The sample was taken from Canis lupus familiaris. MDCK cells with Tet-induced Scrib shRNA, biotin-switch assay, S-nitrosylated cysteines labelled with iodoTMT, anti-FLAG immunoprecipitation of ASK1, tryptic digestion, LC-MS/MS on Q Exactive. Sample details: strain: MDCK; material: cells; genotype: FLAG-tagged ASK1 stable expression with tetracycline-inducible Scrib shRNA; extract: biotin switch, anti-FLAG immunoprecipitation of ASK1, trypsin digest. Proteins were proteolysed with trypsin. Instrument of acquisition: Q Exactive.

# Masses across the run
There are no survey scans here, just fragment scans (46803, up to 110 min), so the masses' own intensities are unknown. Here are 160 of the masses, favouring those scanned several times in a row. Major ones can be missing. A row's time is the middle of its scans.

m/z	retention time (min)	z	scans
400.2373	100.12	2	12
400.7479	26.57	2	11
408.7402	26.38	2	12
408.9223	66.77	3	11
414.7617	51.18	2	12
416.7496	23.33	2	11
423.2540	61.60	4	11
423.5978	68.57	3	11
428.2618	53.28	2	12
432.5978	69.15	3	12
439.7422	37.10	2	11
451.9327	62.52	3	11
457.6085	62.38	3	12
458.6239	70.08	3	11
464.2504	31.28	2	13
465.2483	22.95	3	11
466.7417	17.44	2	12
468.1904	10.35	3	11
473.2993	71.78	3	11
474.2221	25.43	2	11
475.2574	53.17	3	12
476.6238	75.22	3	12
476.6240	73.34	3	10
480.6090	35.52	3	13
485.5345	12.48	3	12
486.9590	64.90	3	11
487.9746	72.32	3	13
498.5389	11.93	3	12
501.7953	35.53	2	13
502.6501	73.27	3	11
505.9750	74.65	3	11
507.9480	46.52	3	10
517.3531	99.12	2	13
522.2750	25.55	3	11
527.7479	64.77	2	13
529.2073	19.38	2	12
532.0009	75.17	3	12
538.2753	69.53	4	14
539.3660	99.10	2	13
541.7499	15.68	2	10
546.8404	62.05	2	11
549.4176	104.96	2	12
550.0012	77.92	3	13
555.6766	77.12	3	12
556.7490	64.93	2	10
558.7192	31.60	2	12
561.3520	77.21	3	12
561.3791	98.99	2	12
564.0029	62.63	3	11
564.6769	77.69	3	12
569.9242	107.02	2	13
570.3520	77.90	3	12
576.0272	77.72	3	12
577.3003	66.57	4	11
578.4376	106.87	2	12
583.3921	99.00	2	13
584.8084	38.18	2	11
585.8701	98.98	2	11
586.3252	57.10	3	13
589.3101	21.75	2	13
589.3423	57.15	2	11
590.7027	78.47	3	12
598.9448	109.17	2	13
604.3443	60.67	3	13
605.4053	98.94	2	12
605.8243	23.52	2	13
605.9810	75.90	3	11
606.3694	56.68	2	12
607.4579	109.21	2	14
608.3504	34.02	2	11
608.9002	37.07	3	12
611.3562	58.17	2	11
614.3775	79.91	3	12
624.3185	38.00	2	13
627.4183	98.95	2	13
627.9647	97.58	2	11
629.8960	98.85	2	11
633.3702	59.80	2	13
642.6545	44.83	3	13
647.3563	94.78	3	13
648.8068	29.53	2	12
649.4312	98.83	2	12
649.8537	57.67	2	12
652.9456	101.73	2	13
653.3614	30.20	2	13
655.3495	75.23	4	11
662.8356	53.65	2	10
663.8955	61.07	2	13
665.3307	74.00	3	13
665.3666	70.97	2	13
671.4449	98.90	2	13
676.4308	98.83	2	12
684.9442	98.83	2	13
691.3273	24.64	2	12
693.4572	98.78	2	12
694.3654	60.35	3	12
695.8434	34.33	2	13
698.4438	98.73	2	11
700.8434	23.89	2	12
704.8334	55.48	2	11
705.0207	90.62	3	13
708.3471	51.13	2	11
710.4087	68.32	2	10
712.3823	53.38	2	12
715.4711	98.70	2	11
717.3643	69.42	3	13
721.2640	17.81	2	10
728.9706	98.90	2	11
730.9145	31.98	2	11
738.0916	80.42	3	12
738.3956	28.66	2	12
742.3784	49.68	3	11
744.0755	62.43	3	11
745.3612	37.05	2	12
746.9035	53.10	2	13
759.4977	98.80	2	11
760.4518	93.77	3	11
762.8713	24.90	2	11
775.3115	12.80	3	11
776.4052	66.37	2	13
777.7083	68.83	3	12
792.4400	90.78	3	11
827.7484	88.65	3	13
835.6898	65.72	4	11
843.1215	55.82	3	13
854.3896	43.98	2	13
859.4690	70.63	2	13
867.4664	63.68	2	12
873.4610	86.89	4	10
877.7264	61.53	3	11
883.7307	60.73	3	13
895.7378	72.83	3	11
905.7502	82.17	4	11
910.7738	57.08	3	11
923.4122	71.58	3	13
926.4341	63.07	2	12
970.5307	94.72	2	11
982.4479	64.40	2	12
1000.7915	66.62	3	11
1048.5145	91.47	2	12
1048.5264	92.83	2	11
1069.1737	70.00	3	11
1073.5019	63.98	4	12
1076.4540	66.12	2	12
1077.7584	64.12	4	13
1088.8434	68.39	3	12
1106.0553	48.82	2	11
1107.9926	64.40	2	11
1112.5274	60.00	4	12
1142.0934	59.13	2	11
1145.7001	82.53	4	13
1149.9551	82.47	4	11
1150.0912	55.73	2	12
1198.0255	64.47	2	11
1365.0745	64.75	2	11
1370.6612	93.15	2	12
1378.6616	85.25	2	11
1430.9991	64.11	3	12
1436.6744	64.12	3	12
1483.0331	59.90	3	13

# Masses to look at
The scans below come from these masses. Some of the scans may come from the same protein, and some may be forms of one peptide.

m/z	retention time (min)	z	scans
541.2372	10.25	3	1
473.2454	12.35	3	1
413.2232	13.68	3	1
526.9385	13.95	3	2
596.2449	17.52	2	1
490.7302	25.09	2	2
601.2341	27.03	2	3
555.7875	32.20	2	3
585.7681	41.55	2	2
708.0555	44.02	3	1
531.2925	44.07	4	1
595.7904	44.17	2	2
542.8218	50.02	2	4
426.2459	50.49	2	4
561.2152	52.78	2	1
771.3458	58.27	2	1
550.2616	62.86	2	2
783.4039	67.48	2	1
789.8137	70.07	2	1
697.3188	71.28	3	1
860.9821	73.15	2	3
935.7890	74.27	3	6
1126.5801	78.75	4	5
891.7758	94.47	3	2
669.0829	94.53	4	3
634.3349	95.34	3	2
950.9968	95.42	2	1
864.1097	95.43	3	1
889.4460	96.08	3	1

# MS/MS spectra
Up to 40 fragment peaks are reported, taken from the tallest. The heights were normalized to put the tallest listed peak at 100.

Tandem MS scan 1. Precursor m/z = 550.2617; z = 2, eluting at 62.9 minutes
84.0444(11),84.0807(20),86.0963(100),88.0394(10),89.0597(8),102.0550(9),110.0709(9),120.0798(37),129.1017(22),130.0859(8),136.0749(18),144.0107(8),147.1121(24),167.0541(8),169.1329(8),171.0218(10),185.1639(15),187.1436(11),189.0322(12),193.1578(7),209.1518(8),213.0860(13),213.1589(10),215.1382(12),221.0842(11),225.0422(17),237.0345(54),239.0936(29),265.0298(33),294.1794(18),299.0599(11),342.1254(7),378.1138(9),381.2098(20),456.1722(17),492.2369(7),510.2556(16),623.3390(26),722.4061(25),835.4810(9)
Annotation: {"147.11": "y1 +K", "294.18": "y2 +F", "381.21": "y3 +S", "510.26": "y4 +E", "623.34": "y5 +L", "722.41": "y6 +V", "835.48": "y7 +L", "265.03": "b2 +DC[+45.9877]", "378.11": "b3 +L", "129.10": "y1-H2O", "130.09": "y1-NH3", "492.24": "y4-H2O", "88.04": "a1", "237.03": "a2", "185.16": "internal LV-CO", "213.16": "internal LV", "84.04": "E-H2O immonium", "84.08": "K-NH3 immonium", "86.10": "L/I immonium", "102.06": "E immonium", "120.08": "F immonium"}
Candidates:
1. DC[+45.9877]LVLESFK (90%)
Protein: Phosphatidylinositol-4-phosphate 5-kinase type 1 gamma (PIP5K1C, A0A8C0MKK2)

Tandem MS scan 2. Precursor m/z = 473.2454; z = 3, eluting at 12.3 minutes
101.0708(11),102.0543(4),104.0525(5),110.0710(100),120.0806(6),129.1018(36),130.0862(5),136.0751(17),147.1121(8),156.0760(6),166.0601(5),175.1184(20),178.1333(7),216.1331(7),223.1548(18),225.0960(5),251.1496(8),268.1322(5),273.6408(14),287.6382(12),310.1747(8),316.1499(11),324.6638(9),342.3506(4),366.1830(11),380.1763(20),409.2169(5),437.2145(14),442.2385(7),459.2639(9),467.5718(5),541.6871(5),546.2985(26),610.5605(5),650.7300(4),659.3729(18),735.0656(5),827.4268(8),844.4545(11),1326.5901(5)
Annotation: {"175.12": "y1 +R", "459.26": "y4 +GVQ", "546.30": "y5 +S", "659.37": "y6 +L", "844.45": "y8 +GQ", "366.18": "y10 3+ +DH", "251.15": "b2 +HL", "437.21": "b4 +AD", "287.64": "b5 2+ +H", "316.15": "b6 2+ +G", "380.18": "b7 2+ +Q", "442.24": "y4-NH3", "827.43": "y8-NH3", "223.15": "a2", "409.22": "a4", "467.57": "prec-NH3 3+", "101.07": "Q immonium", "110.07": "H immonium"}
Candidates:
1. HLADHGQLSGVQR (90%)
Protein: 28S ribosomal protein S14, mitochondrial (A0A8C0RAV4)

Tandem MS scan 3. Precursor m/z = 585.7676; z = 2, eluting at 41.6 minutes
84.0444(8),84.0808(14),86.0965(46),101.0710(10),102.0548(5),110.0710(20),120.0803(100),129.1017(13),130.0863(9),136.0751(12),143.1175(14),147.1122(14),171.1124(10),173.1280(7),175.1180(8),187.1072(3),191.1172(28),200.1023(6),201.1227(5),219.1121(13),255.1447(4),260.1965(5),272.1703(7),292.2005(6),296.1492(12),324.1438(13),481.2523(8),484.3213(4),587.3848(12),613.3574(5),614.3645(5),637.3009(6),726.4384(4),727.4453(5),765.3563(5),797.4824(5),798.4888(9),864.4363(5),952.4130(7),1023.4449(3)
Annotation: {"147.11": "y1 +K", "260.20": "y2 +I", "952.41": "y9", "1023.44": "y10 +A", "219.11": "b2 +FA", "129.10": "y1-H2O", "130.09": "y1-NH3", "191.12": "a2", "84.08": "K-NH3 immonium", "86.10": "L/I immonium", "120.08": "F immonium"}
Candidates:
1. FASGGC[+45.9877]DNLIK (90%)
Protein: Protein SEC13 homolog (SEC13, A0A8C0M9X9)

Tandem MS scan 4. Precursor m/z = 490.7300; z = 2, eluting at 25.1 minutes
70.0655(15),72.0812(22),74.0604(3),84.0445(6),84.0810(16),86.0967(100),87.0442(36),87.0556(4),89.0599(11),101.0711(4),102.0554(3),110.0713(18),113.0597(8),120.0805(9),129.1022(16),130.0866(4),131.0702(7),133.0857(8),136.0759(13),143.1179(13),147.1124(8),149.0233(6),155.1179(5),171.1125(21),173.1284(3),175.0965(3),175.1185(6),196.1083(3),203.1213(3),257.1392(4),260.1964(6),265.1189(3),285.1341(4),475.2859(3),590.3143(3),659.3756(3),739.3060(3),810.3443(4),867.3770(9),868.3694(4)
Annotation: {"147.11": "y1 +K", "260.20": "y2 +L", "475.29": "y4 +NT", "590.31": "y5 +N[+0.9840]", "739.31": "y6 +C[+45.9877]", "810.34": "y7 +A", "867.38": "y8 +G", "171.11": "b2 +LG", "129.10": "y1-H2O", "130.09": "y1-NH3", "143.12": "a2", "74.06": "T immonium", "84.08": "K-NH3 immonium", "86.10": "L/I immonium", "87.06": "N immonium"}
Candidates:
1. LGAC[+45.9877]N[+0.9840]NTLK (85%)
Protein: Antithrombin-III (SERPINC1, P41361, Bos taurus), a common contaminant

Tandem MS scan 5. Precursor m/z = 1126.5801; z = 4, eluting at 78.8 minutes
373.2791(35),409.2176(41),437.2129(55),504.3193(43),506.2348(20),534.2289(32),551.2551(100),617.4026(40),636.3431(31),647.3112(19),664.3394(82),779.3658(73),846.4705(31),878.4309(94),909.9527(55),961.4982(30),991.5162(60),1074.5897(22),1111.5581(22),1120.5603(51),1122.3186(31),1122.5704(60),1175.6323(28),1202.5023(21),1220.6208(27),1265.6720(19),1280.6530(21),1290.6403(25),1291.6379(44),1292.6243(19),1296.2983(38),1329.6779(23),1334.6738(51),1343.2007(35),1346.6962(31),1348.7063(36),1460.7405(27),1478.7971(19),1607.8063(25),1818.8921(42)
Annotation: -
Candidates: no confident match

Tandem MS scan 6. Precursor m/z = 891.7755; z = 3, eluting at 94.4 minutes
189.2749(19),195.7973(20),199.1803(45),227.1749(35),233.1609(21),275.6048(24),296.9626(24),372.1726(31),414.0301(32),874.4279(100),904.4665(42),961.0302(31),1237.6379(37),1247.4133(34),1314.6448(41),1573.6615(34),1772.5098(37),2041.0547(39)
Annotation: {"874.43": "y9", "1237.64": "y12 +HLI", "904.47": "y17 2+", "961.03": "y18 2+ +L", "227.17": "b2 +LI", "199.18": "a2", "414.03": "internal C[+45.9877]C[+45.9877]D"}
Candidates:
1. LIC[+45.9877]C[+45.9877]DILDVLDKHLIPAANTGESK (60%)
Protein: 14-3-3 protein epsilon (YWHAE, A0A8I3NMG3), if the peptide is right

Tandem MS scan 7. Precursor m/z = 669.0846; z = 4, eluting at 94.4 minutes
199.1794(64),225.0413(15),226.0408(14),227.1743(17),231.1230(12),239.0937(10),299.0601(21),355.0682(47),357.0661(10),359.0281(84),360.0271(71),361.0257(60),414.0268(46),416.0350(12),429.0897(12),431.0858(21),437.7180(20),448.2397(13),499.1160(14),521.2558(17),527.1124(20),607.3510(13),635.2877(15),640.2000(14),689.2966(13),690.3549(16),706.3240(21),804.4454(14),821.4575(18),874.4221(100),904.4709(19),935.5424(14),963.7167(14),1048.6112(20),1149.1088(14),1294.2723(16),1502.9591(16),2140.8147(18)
Annotation: {"521.26": "y5", "635.29": "y6 +N", "706.32": "y7 +A", "874.42": "y9 +PA", "437.72": "y9 2+", "904.47": "y17 2+", "227.17": "b2 +LI", "640.20": "b5 +C[+45.9877]C[+45.9877]D", "689.30": "y7-NH3", "199.18": "a2", "414.03": "internal C[+45.9877]C[+45.9877]D", "527.11": "internal IC[+45.9877]C[+45.9877]D"}
Candidates:
1. LIC[+45.9877]C[+45.9877]DILDVLDKHLIPAANTGESK (90%)
Protein: 14-3-3 protein epsilon (YWHAE, A0A8I3NMG3)

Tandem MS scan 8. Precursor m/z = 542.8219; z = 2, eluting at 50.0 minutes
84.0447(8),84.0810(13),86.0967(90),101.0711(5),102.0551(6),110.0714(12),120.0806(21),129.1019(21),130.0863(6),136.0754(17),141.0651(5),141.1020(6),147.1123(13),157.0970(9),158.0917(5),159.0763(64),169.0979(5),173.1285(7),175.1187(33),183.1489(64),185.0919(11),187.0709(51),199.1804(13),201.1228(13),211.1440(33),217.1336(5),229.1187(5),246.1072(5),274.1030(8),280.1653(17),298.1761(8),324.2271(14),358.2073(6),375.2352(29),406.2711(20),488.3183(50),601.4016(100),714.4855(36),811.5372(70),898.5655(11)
Annotation: {"175.12": "y1 +R", "375.24": "y3 +SL", "488.32": "y4 +I", "601.40": "y5 +L", "714.49": "y6 +I", "811.54": "y7 +P", "406.27": "y7 2+", "898.57": "y8 +S", "187.07": "b2 +DA", "274.10": "b3 +S", "158.09": "y1-NH3", "358.21": "y3-NH3", "159.08": "a2", "246.11": "a3", "157.10": "internal SP-CO", "173.13": "internal IS-CO", "183.15": "internal PI-CO", "185.09": "internal SP", "201.12": "internal IS", "211.14": "internal PI", "280.17": "internal SPI-H2O", "298.18": "internal SPI", "324.23": "internal PIL", "86.10": "L/I immonium"}
Candidates:
1. DASPILISLR (99%)
Protein: Coronin (A0A8C0NZ37)

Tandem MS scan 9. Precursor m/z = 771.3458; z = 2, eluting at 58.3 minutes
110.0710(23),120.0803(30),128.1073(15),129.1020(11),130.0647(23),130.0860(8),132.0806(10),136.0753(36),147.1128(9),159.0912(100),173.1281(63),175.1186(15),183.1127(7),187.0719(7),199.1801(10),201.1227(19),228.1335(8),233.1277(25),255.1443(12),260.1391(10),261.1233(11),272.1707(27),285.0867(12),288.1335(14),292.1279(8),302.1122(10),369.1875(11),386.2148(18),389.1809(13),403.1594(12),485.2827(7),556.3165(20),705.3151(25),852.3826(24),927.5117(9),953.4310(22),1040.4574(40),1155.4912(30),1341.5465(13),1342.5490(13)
Annotation: {"175.12": "y1 +R", "272.17": "y2 +P", "386.21": "y3 +N", "485.28": "y4 +V", "556.32": "y5 +A", "705.32": "y6 +C[+45.9877]", "852.38": "y7 +F", "953.43": "y8 +T", "1040.46": "y9 +S", "1155.49": "y10 +D", "201.12": "b2 +VT", "255.14": "y2-NH3", "183.11": "b2-H2O", "369.19": "b3-H2O", "173.13": "a2", "260.14": "internal TW-CO", "288.13": "internal TW", "302.11": "internal WD", "403.16": "internal TWD", "120.08": "F immonium", "159.09": "W immonium"}
Candidates:
1. VTWDSTFC[+45.9877]AVNPR (90%)
Protein: Coronin (A0A8C0NZ37)

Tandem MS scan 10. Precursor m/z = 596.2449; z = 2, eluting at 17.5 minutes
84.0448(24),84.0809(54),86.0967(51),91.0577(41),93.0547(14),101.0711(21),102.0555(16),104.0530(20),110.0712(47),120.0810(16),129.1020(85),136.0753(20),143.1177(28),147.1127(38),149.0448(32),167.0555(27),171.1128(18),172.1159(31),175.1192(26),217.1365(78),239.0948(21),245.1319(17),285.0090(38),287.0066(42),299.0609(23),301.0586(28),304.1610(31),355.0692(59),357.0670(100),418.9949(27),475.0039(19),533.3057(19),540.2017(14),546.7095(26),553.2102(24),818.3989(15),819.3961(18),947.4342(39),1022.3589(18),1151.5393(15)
Annotation: -
Candidates: no reliable match

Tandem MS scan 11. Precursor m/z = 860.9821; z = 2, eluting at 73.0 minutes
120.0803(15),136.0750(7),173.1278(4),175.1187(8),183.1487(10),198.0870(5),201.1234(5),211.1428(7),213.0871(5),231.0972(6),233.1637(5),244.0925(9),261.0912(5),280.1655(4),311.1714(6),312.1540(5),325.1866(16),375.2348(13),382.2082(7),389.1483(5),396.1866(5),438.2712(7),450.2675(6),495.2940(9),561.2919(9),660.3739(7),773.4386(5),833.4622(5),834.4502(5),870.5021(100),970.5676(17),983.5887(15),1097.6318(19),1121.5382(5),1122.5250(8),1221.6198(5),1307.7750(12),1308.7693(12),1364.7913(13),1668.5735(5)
Annotation: {"175.12": "y1 +R", "375.23": "y3 +VT", "561.29": "y5 +AD", "660.37": "y6 +V", "870.50": "y8 +PL", "983.59": "y9 +I", "1097.63": "y10 +N", "1307.78": "y12 +PL", "1364.79": "y13 +G", "244.09": "b3 +EGG", "396.19": "b5-H2O", "173.13": "internal VT-CO", "183.15": "internal PL-CO", "201.12": "internal VT", "211.14": "internal PL", "325.19": "internal PLN", "382.21": "internal GPLN", "438.27": "internal PLNI", "1308.77": "y12 iso1"}
Candidates:
1. EGGLGPLNIPLVADVTR (99%)
Protein: Peroxiredoxin-2 (PRDX2, A0A8C0NTH2)

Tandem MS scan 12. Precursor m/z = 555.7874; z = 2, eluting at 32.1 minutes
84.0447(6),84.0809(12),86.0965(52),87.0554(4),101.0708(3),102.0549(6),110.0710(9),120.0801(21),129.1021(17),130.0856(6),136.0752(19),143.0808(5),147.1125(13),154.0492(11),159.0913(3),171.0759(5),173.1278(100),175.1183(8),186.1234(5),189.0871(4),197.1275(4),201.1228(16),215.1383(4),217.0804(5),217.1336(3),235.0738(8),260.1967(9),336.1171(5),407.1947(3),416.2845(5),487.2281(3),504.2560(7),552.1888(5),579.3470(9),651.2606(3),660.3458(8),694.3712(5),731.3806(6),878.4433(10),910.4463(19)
Annotation: {"147.11": "y1 +K", "260.20": "y2 +L", "416.28": "y4 +GV", "579.35": "y5 +Y", "694.37": "y6 +D", "910.45": "y8 +SE", "201.12": "b2 +SL", "129.10": "y1-H2O", "130.09": "y1-NH3", "173.13": "a2", "189.09": "internal SE-CO", "217.08": "internal SE", "336.12": "internal DYG", "84.04": "E-H2O immonium", "84.08": "K-NH3 immonium", "86.10": "L/I immonium", "102.05": "E immonium", "136.08": "Y immonium"}
Candidates:
1. SLSEDYGVLK (99%)
Protein: Peroxiredoxin-2 (PRDX2, A0A8C0NTH2)

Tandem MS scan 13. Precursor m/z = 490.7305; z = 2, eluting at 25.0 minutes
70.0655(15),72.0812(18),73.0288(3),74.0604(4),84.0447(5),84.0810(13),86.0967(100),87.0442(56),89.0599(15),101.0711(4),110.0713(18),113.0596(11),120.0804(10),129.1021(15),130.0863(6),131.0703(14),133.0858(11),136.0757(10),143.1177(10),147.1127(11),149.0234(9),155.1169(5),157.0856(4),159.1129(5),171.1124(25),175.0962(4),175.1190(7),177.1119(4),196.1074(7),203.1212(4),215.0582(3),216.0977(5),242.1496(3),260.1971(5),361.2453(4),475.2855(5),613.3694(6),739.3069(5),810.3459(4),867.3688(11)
Same precursor as scan 4 and at about the same time. Shared peaks include scan 4's b2, y1, y2, y4, y6, y7 and y8.
Annotation: {"147.11": "y1 +K", "260.20": "y2 +L", "361.25": "y3 +T", "475.29": "y4 +N", "739.31": "y6 +C[+45.9877]N[+0.9840]", "810.35": "y7 +A", "867.37": "y8 +G", "171.11": "b2 +LG", "242.15": "b3 +A", "129.10": "y1-H2O", "130.09": "y1-NH3", "143.12": "a2", "74.06": "T immonium", "84.08": "K-NH3 immonium", "86.10": "L/I immonium"}
Candidates:
1. LGAC[+45.9877]N[+0.9840]NTLK (85%)
Protein: Antithrombin-III (SERPINC1, P41361, Bos taurus), a common contaminant

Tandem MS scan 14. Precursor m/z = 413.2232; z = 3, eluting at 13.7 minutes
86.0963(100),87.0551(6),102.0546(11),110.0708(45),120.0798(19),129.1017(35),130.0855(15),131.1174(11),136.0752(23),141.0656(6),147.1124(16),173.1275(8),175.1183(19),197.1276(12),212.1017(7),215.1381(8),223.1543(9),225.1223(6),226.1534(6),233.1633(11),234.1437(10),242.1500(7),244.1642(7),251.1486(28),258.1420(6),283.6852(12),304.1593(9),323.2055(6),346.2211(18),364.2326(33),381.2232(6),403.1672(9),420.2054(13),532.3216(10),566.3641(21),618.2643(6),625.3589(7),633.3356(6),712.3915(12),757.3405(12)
Annotation: {"147.11": "y1 +K", "234.14": "y2 +S", "420.21": "y4 +GE", "251.15": "b2 +HL", "364.23": "b3 +I", "532.32": "b5 +PA", "129.10": "y1-H2O", "130.09": "y1-NH3", "618.26": "y6-NH3", "346.22": "b3-H2O", "223.15": "a2", "86.10": "L/I immonium", "87.06": "N immonium", "102.05": "E immonium", "110.07": "H immonium"}
Candidates:
1. HLIPAANTGESK (99%)
Protein: 14-3-3 protein epsilon (YWHAE, A0A8I3NMG3)

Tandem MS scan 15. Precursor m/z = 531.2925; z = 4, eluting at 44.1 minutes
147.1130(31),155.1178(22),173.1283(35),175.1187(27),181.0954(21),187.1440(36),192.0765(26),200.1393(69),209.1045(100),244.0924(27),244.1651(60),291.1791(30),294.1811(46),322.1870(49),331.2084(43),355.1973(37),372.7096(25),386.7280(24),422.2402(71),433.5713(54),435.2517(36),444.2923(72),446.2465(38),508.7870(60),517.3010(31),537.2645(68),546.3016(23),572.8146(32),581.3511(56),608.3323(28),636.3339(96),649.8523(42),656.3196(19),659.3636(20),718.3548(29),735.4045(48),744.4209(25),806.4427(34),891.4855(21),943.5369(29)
Annotation: {"147.11": "y1 +K", "294.18": "y2 +F", "422.24": "y4 +GA", "537.26": "y5 +D", "636.33": "y6 +V", "735.40": "y7 +V", "806.44": "y8 +A", "209.10": "b2 +AH", "322.19": "b3 +I", "386.73": "b8 2+", "435.25": "b9 2+ +P", "508.79": "b10 2+ +F", "572.81": "b11 2+ +Q", "608.33": "b12 2+ +A", "649.85": "b13-H2O 2+", "244.09": "internal DGA"}
Candidates:
1. AHIGKPAPPFQATAVVDGAFK (99%)
Protein: Peroxiredoxin-2 (PRDX2, A0A8C0NTH2)

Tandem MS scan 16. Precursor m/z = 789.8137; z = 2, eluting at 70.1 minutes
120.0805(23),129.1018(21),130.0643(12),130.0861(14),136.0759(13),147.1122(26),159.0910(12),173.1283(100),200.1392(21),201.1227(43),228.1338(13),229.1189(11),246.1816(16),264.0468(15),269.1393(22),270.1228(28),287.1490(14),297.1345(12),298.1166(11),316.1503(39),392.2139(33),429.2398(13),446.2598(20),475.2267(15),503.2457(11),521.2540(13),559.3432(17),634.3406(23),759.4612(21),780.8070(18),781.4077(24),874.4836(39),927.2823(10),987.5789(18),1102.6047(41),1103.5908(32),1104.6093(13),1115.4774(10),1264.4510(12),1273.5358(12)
Annotation: {"147.11": "y1 +K", "392.21": "y4 +SSA", "521.25": "y5 +E", "634.34": "y6 +L", "781.41": "y7 +F", "1115.48": "y10 +NC[+45.9877]A", "129.10": "y1-H2O", "130.09": "y1-NH3", "200.14": "y2-H2O", "201.12": "y2-NH3", "503.25": "y5-H2O", "297.13": "b2-H2O", "298.12": "b2-NH3", "927.28": "b7-H2O", "287.15": "a2", "780.81": "prec-H2O 2+", "120.08": "F immonium", "159.09": "W immonium"}
Candidates:
1. QWC[+45.9877]NC[+45.9877]AFLESSAK (90%)
Protein: small monomeric GTPase (RAP1A, A0A8C0YYH2)

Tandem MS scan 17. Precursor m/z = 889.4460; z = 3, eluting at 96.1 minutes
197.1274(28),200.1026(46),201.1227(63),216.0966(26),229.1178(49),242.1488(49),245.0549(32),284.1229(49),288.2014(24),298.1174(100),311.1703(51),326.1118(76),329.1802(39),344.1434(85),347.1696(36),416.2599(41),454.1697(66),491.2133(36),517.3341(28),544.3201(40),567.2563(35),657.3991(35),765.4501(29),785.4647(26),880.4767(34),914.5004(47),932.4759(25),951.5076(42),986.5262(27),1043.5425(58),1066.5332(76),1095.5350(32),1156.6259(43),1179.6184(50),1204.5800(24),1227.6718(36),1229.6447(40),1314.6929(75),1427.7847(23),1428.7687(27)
Annotation: {"517.33": "y5", "765.45": "y7 +TF", "880.48": "y8 +D", "951.51": "y9 +A", "1066.53": "y10 +D", "1179.62": "y11 +L", "229.12": "b2 +DL", "344.14": "b3 +D", "491.21": "b4 +F", "201.12": "a2", "284.12": "internal PEG"}
Candidates:
1. DLDFIQDMPEGLLLDADTFSALVK (90%)
Protein: Phosphatidylinositol-4-phosphate 5-kinase type 1 gamma (PIP5K1C, A0A8C0MKK2)

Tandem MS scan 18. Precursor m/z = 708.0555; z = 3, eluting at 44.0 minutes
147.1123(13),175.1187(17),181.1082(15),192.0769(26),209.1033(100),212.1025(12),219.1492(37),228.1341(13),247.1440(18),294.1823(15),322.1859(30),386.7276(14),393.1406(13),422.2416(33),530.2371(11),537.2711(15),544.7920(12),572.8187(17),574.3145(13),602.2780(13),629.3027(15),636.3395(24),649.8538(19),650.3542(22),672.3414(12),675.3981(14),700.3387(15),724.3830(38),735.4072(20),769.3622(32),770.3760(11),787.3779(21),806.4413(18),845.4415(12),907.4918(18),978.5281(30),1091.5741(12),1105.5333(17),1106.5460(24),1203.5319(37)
The same neutral mass as scan 15, in a different charge state and at about the same time. Recurring here: that scan's b11 2+, y1, y2, y4, y5, y6, y7 and y8.
Annotation: {"147.11": "y1 +K", "294.18": "y2 +F", "422.24": "y4 +GA", "537.27": "y5 +D", "636.34": "y6 +V", "735.41": "y7 +V", "806.44": "y8 +A", "907.49": "y9 +T", "978.53": "y10 +A", "724.38": "y14 2+", "209.10": "b2 +AH", "322.19": "b3 +I", "675.40": "b7", "386.73": "b8 2+ +P", "572.82": "b11 2+ +PFQ", "544.79": "y11-H2O 2+", "649.85": "b13-H2O 2+", "650.35": "b13-NH3 2+", "181.11": "a2"}
Candidates:
1. AHIGKPAPPFQATAVVDGAFK (99%)
Protein: Peroxiredoxin-2 (PRDX2, A0A8C0NTH2)
Likely interfering peptide: HTFSGVASVESSSGEAFHVGK/3 at m/z 707.34, with b5 530.24, b6 629.30, b7 700.34, b8 787.38, y11 1105.53

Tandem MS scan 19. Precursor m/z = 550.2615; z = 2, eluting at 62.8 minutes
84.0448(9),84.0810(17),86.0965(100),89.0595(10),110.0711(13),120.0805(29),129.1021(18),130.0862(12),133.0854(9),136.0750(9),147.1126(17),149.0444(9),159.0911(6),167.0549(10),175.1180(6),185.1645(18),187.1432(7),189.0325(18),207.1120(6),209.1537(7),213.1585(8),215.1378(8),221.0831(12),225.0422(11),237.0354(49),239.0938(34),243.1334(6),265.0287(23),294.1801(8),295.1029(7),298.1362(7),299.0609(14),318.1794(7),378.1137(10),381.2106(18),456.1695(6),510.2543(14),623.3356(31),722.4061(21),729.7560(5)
The same precursor as scan 1 and at about the same time. Shared peaks include scan 1's b2, b3, y1, y2, y3, y4, y5 and y6.
Annotation: {"147.11": "y1 +K", "294.18": "y2 +F", "381.21": "y3 +S", "510.25": "y4 +E", "623.34": "y5 +L", "722.41": "y6 +V", "265.03": "b2 +DC[+45.9877]", "378.11": "b3 +L", "129.10": "y1-H2O", "130.09": "y1-NH3", "237.04": "a2", "185.16": "internal LV-CO", "213.16": "internal LV", "215.14": "internal LE-CO", "243.13": "internal LE", "84.04": "E-H2O immonium", "84.08": "K-NH3 immonium", "86.10": "L/I immonium", "120.08": "F immonium"}
Candidates:
1. DC[+45.9877]LVLESFK (90%)
Protein: Phosphatidylinositol-4-phosphate 5-kinase type 1 gamma (PIP5K1C, A0A8C0MKK2)

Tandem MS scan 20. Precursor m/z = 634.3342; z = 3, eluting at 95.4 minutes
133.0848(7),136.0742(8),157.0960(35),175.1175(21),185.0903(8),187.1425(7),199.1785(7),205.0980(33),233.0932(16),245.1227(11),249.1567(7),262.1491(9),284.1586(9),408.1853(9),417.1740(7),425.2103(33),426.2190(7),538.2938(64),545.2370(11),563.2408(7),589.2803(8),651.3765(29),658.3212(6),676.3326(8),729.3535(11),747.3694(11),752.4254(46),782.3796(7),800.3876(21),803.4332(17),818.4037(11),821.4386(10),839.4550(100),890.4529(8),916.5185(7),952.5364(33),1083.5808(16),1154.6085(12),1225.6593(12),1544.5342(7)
Annotation: {"175.12": "y1 +R", "262.15": "y2 +S", "425.21": "y3 +Y", "538.29": "y4 +L", "651.38": "y5 +I", "752.43": "y6 +T", "839.46": "y7 +S", "952.54": "y8 +L", "1083.58": "y9 +M", "1154.61": "y10 +A", "1225.66": "y11 +A", "233.09": "b2 +TM", "563.24": "b6", "676.33": "b7 +I", "747.37": "b8 +A", "818.40": "b9 +A", "245.12": "y2-NH3", "408.19": "y3-NH3", "821.44": "y7-H2O", "417.17": "b4-H2O", "545.24": "b6-H2O", "658.32": "b7-H2O", "729.35": "b8-H2O", "800.39": "b9-H2O", "205.10": "a2", "136.07": "Y immonium"}
Candidates:
1. TMTTGAIAAMLSTILYSR (99%)
Protein: Proteasome subunit beta (PSMB1, A0A8C0N5D2)

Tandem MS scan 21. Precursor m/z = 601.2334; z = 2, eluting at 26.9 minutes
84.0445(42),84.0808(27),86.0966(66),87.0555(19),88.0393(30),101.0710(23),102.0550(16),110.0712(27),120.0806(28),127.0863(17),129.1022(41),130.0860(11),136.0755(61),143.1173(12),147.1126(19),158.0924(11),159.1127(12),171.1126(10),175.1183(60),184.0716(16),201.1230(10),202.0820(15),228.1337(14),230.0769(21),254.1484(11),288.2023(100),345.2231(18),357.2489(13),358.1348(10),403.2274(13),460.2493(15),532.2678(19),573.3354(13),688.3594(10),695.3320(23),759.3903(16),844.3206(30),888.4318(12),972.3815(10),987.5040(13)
Annotation: {"175.12": "y1 +R", "288.20": "y2 +I", "403.23": "y3 +D", "532.27": "y4 +E", "695.33": "y5 +Y", "844.32": "y6 +C[+45.9877]", "972.38": "y7 +Q", "230.08": "b2 +ND", "358.13": "b3 +Q", "158.09": "y1-NH3", "87.06": "a1", "202.08": "a2", "84.04": "E-H2O immonium", "86.10": "L/I immonium", "88.04": "D immonium", "101.07": "Q immonium", "102.06": "E immonium", "136.08": "Y immonium"}
Candidates:
1. NDQC[+45.9877]YEDIR (90%)
Protein: Coronin (A0A8C0NZ37)

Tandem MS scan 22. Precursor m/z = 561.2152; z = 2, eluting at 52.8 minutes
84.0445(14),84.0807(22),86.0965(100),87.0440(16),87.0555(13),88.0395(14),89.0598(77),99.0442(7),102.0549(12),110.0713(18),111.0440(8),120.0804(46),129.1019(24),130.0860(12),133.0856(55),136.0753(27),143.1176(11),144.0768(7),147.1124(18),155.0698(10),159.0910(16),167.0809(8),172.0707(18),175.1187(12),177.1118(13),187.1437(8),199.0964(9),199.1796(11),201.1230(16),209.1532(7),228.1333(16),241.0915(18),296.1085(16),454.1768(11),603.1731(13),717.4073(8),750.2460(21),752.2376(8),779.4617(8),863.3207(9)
Annotation: {"147.11": "y1 +K", "296.11": "y2 +C[+45.9877]", "454.18": "y4 +SA", "603.17": "y5 +C[+45.9877]", "750.25": "y6 +F", "863.32": "y7 +L", "172.07": "b2 +NG", "129.10": "y1-H2O", "130.09": "y1-NH3", "241.09": "b3-H2O", "87.06": "a1", "144.08": "a2", "84.08": "K-NH3 immonium", "86.10": "L/I immonium", "120.08": "F immonium"}
Candidates:
1. NGSLFC[+45.9877]SAC[+45.9877]K (90%)
Protein: Coronin (A0A8C0NZ37)

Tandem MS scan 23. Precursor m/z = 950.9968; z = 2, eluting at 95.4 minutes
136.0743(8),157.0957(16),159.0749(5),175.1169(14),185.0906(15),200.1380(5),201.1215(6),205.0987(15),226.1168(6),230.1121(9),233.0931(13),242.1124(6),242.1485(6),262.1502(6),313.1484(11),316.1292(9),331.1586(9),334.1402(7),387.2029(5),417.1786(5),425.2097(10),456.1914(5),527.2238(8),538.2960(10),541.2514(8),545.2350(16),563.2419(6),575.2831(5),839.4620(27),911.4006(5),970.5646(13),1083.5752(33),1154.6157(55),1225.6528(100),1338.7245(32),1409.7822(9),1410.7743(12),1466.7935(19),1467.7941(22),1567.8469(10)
Same neutral mass as scan 20, in a different charge state and at about the same time. The peaks in common include that scan's y1, y2, y3, y4, y7, y9, y10 and y11.
Annotation: {"175.12": "y1 +R", "262.15": "y2 +S", "425.21": "y3 +Y", "538.30": "y4 +L", "839.46": "y7 +STI", "1083.58": "y9 +ML", "1154.62": "y10 +A", "1225.65": "y11 +A", "1338.72": "y12 +I", "1409.78": "y13 +A", "1466.79": "y14 +G", "1567.85": "y15 +T", "233.09": "b2 +TM", "334.14": "b3 +T", "563.24": "b6 +TGA", "316.13": "b3-H2O", "417.18": "b4-H2O", "545.24": "b6-H2O", "205.10": "a2", "159.07": "internal TG", "201.12": "internal LS", "230.11": "internal TGA", "242.15": "internal GAI", "331.16": "internal TTGA", "387.20": "internal IAAM", "136.07": "Y immonium", "1410.77": "y13 iso1", "1467.79": "y14 iso1"}
Candidates:
1. TMTTGAIAAMLSTILYSR (99%)
Protein: Proteasome subunit beta (PSMB1, A0A8C0N5D2)

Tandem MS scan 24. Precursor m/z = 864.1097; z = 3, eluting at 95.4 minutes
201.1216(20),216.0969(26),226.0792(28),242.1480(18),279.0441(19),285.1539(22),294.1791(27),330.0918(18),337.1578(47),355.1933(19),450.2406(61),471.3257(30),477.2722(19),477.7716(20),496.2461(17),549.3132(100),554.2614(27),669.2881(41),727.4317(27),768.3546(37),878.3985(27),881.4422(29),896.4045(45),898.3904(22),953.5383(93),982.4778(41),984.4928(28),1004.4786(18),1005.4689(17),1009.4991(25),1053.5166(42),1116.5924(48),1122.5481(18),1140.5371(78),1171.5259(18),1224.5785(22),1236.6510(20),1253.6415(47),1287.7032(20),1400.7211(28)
Annotation: {"294.18": "y2 +FK", "554.26": "y4 +EM", "669.29": "y5 +D", "768.35": "y6 +V", "881.44": "y7 +L", "982.48": "y8 +T", "1053.52": "y9 +A", "1253.64": "y11 +LS", "337.16": "b3 +AQH", "450.24": "b4 +I", "549.31": "b5 +V", "896.40": "b8 +PC[+45.9877]T", "1009.50": "b9 +I", "1224.58": "b11 +SQ", "1122.55": "y10-H2O", "878.40": "b8-H2O", "496.25": "b9-H2O 2+", "1140.54": "b21-NH3 2+", "201.12": "internal IS", "216.10": "internal SQ", "242.15": "internal QL"}
Candidates:
1. AQHIVPC[+45.9877]TISQLLSATLVDEMFK (90%)
Protein: Replication protein A 32 kDa subunit (RPA2, A0A8C0RH78)

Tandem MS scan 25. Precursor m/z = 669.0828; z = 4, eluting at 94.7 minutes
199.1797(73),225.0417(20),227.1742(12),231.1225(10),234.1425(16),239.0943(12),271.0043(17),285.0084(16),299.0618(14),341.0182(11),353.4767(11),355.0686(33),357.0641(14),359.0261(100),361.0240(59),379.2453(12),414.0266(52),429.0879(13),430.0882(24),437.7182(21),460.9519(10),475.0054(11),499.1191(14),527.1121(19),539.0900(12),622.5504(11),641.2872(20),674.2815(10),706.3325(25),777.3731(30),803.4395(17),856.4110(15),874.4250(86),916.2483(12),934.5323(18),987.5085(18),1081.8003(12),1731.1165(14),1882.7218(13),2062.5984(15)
The same precursor as scan 7 and at about the same time. Recurring here: that scan's b2, y7, y9 and y9 2+.
Annotation: {"234.14": "y2 +SK", "706.33": "y7", "777.37": "y8 +A", "874.43": "y9 +P", "437.72": "y9 2+", "987.51": "y10 +I", "227.17": "b2 +LI", "856.41": "y9-H2O", "199.18": "a2", "379.25": "internal KHL", "414.03": "internal C[+45.9877]C[+45.9877]D", "527.11": "internal IC[+45.9877]C[+45.9877]D"}
Candidates:
1. LIC[+45.9877]C[+45.9877]DILDVLDKHLIPAANTGESK (90%)
Protein: 14-3-3 protein epsilon (YWHAE, A0A8I3NMG3)

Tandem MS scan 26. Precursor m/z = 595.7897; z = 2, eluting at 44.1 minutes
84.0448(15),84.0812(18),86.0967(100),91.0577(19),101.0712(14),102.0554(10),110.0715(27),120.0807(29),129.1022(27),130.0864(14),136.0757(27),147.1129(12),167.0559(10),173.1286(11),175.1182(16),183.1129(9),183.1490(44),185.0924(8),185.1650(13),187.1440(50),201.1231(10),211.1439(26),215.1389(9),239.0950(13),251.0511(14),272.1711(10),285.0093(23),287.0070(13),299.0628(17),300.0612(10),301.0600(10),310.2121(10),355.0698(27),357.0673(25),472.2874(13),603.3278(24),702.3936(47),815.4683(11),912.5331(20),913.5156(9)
Annotation: {"175.12": "y1 +R", "272.17": "y2 +P", "472.29": "y4 +TV", "603.33": "y5 +M", "702.39": "y6 +V", "912.53": "y8 +PI", "251.05": "a2", "310.21": "internal PIV", "84.04": "E-H2O immonium", "86.10": "L/I immonium", "102.06": "E immonium"}
Candidates:
1. C[+45.9877]EPIVMTVPR (90%)
Protein: Coronin (A0A8C0NZ37)

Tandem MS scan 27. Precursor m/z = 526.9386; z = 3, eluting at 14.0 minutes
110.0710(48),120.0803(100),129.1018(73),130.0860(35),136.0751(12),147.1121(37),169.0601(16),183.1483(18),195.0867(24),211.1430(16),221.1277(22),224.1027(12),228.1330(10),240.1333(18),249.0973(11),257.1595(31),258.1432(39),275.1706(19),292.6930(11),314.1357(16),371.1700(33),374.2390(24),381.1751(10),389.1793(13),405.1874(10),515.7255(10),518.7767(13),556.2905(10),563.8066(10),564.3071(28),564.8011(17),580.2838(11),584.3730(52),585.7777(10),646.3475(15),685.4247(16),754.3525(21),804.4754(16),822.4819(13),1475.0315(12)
Annotation: {"147.11": "y1 +K", "275.17": "y2 +Q", "374.24": "y3 +V", "584.37": "y5 +PI", "292.69": "y5 2+", "685.42": "y6 +T", "822.48": "y7 +H", "646.35": "y11 2+", "129.10": "y1-H2O", "130.09": "y1-NH3", "257.16": "y2-H2O", "258.14": "y2-NH3", "804.48": "y7-H2O", "563.81": "y10-H2O 2+", "169.06": "b2-H2O", "183.15": "internal PI-CO", "195.09": "internal GH", "211.14": "internal PI", "228.13": "internal VQ", "110.07": "H immonium", "120.08": "F immonium"}
Candidates:
1. EGTFQGHHTPIVQK (99%)
Protein: Cytochrome c oxidase subunit 3 (MT-CO3, Q9ZZ61)

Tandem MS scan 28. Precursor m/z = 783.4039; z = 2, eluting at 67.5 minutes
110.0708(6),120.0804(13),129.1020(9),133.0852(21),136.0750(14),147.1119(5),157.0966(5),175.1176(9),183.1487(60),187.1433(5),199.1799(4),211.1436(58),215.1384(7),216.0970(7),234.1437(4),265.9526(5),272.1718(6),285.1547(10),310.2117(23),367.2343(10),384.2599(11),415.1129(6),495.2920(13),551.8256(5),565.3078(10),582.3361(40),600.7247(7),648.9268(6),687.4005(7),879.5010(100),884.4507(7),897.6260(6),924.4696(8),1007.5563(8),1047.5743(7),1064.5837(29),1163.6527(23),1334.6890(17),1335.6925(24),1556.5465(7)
Annotation: -
Candidates: unassigned

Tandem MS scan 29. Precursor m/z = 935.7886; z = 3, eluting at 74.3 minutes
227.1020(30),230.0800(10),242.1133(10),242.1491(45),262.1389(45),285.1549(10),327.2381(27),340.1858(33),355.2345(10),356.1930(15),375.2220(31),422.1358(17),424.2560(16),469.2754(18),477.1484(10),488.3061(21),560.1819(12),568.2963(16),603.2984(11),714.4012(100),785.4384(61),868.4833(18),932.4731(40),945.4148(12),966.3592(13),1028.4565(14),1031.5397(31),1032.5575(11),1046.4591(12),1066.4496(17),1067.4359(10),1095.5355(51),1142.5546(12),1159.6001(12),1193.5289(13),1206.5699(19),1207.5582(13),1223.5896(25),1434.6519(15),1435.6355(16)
Annotation: -
Candidates: unassigned

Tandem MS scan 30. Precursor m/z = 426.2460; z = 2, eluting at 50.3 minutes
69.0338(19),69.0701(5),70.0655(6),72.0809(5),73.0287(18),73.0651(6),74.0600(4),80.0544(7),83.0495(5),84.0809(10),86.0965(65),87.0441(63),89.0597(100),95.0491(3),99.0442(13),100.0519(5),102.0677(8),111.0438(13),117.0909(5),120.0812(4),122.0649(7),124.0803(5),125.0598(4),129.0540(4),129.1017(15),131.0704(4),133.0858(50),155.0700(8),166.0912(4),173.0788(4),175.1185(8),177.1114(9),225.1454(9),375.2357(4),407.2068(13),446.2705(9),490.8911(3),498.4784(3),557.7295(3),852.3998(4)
Annotation: -
Candidates: none found

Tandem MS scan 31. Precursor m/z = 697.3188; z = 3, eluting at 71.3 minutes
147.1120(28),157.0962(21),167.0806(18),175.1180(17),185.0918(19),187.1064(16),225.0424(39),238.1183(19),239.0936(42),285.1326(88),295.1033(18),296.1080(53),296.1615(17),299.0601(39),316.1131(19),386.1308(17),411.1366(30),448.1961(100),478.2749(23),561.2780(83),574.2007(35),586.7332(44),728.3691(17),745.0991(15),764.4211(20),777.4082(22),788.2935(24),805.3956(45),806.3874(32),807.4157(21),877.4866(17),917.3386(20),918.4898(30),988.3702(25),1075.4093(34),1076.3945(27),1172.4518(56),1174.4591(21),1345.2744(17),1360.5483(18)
Annotation: {"147.11": "y1 +K", "296.11": "y2 +C[+45.9877]", "411.14": "y3 +D", "574.20": "y4 +Y", "788.29": "y6 +DV", "917.34": "y7 +E", "988.37": "y8 +A", "1075.41": "y9 +S", "1172.45": "y10 +P", "586.73": "y10 2+", "285.13": "b2 +FH", "448.20": "b3 +Y", "561.28": "b4 +L", "805.40": "b6 +PF", "918.49": "b7 +L", "386.13": "y6-NH3 2+", "777.41": "a6", "157.10": "internal PS-CO", "167.08": "internal PS-H2O", "185.09": "internal PS", "316.11": "internal AED"}
Candidates:
1. FHYLPFLPSAEDVYDC[+45.9877]K (90%)
Protein: MHC class II DR alpha chain (DLA-DRA, A0A8C0RKW1)

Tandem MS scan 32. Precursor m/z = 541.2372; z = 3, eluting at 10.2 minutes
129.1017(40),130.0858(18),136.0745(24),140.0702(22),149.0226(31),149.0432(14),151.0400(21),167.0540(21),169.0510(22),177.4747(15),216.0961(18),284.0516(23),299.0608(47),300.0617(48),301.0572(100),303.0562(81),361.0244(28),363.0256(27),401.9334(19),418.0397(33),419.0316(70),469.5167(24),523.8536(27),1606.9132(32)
Annotation: -
Candidates: unknown

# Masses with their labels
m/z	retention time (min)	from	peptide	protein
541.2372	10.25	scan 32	unlabelled	-
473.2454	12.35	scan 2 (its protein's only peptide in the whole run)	HLADHGQLSGVQR	28S ribosomal protein S14, mitochondrial (A0A8C0RAV4) (rests on one peptide)
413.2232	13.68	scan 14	HLIPAANTGESK	YWHAE
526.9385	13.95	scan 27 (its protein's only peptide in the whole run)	EGTFQGHHTPIVQK	MT-CO3 (rests on one peptide)
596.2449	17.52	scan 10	unlabelled	-
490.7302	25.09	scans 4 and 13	LGAC[+45.9877]N[+0.9840]NTLK	SERPINC1 of Bos taurus, a contaminant
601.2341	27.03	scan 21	NDQC[+45.9877]YEDIR	Coronin (A0A8C0NZ37)
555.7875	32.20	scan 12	SLSEDYGVLK	PRDX2
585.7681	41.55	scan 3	FASGGC[+45.9877]DNLIK	SEC13
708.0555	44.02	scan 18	AHIGKPAPPFQATAVVDGAFK	PRDX2
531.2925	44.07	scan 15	AHIGKPAPPFQATAVVDGAFK	PRDX2
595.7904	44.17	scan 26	C[+45.9877]EPIVMTVPR	Coronin (A0A8C0NZ37)
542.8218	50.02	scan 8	DASPILISLR	Coronin (A0A8C0NZ37)
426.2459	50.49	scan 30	unlabelled	-
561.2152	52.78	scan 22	NGSLFC[+45.9877]SAC[+45.9877]K	Coronin (A0A8C0NZ37)
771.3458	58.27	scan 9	VTWDSTFC[+45.9877]AVNPR	Coronin (A0A8C0NZ37)
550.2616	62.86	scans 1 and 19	DC[+45.9877]LVLESFK	PIP5K1C
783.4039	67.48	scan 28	unlabelled	-
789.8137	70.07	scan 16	QWC[+45.9877]NC[+45.9877]AFLESSAK	RAP1A
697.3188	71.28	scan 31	FHYLPFLPSAEDVYDC[+45.9877]K	DLA-DRA
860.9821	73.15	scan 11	EGGLGPLNIPLVADVTR	PRDX2
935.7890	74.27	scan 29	unlabelled	-
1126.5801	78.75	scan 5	unlabelled	-
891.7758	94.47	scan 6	LIC[+45.9877]C[+45.9877]DILDVLDKHLIPAANTGESK (uncertain)	YWHAE, if the peptide is right
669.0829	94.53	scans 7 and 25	LIC[+45.9877]C[+45.9877]DILDVLDKHLIPAANTGESK	YWHAE
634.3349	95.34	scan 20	TMTTGAIAAMLSTILYSR	PSMB1
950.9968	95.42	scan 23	TMTTGAIAAMLSTILYSR	PSMB1
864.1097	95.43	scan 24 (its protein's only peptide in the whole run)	AQHIVPC[+45.9877]TISQLLSATLVDEMFK	RPA2 (rests on one peptide)
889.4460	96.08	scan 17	DLDFIQDMPEGLLLDADTFSALVK	PIP5K1C

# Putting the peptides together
- Scans 1, 17 and 19: 2 peptides of Phosphatidylinositol-4-phosphate 5-kinase type 1 gamma (PIP5K1C, A0A8C0MKK2). These scans cover residues 384-407 and 412-420 of its 770 residues.
- Scans 7, 14 and 25: 2 peptides of 14-3-3 protein epsilon (YWHAE, A0A8I3NMG3). These scans cover residues 95-118 of its 255 residues. Scan 6 may belong here too.
- Scans 8, 9, 21, 22 and 26: 5 peptides of Coronin (A0A8C0NZ37). These scans cover residues 170-178, 182-194, 335-344, 493-502 and 532-541 of its 637 residues.
- Scans 11, 12, 15 and 18: 3 peptides of Peroxiredoxin-2 (PRDX2, A0A8C0NTH2). These scans cover residues 42-62 and 129-155 of its 234 residues.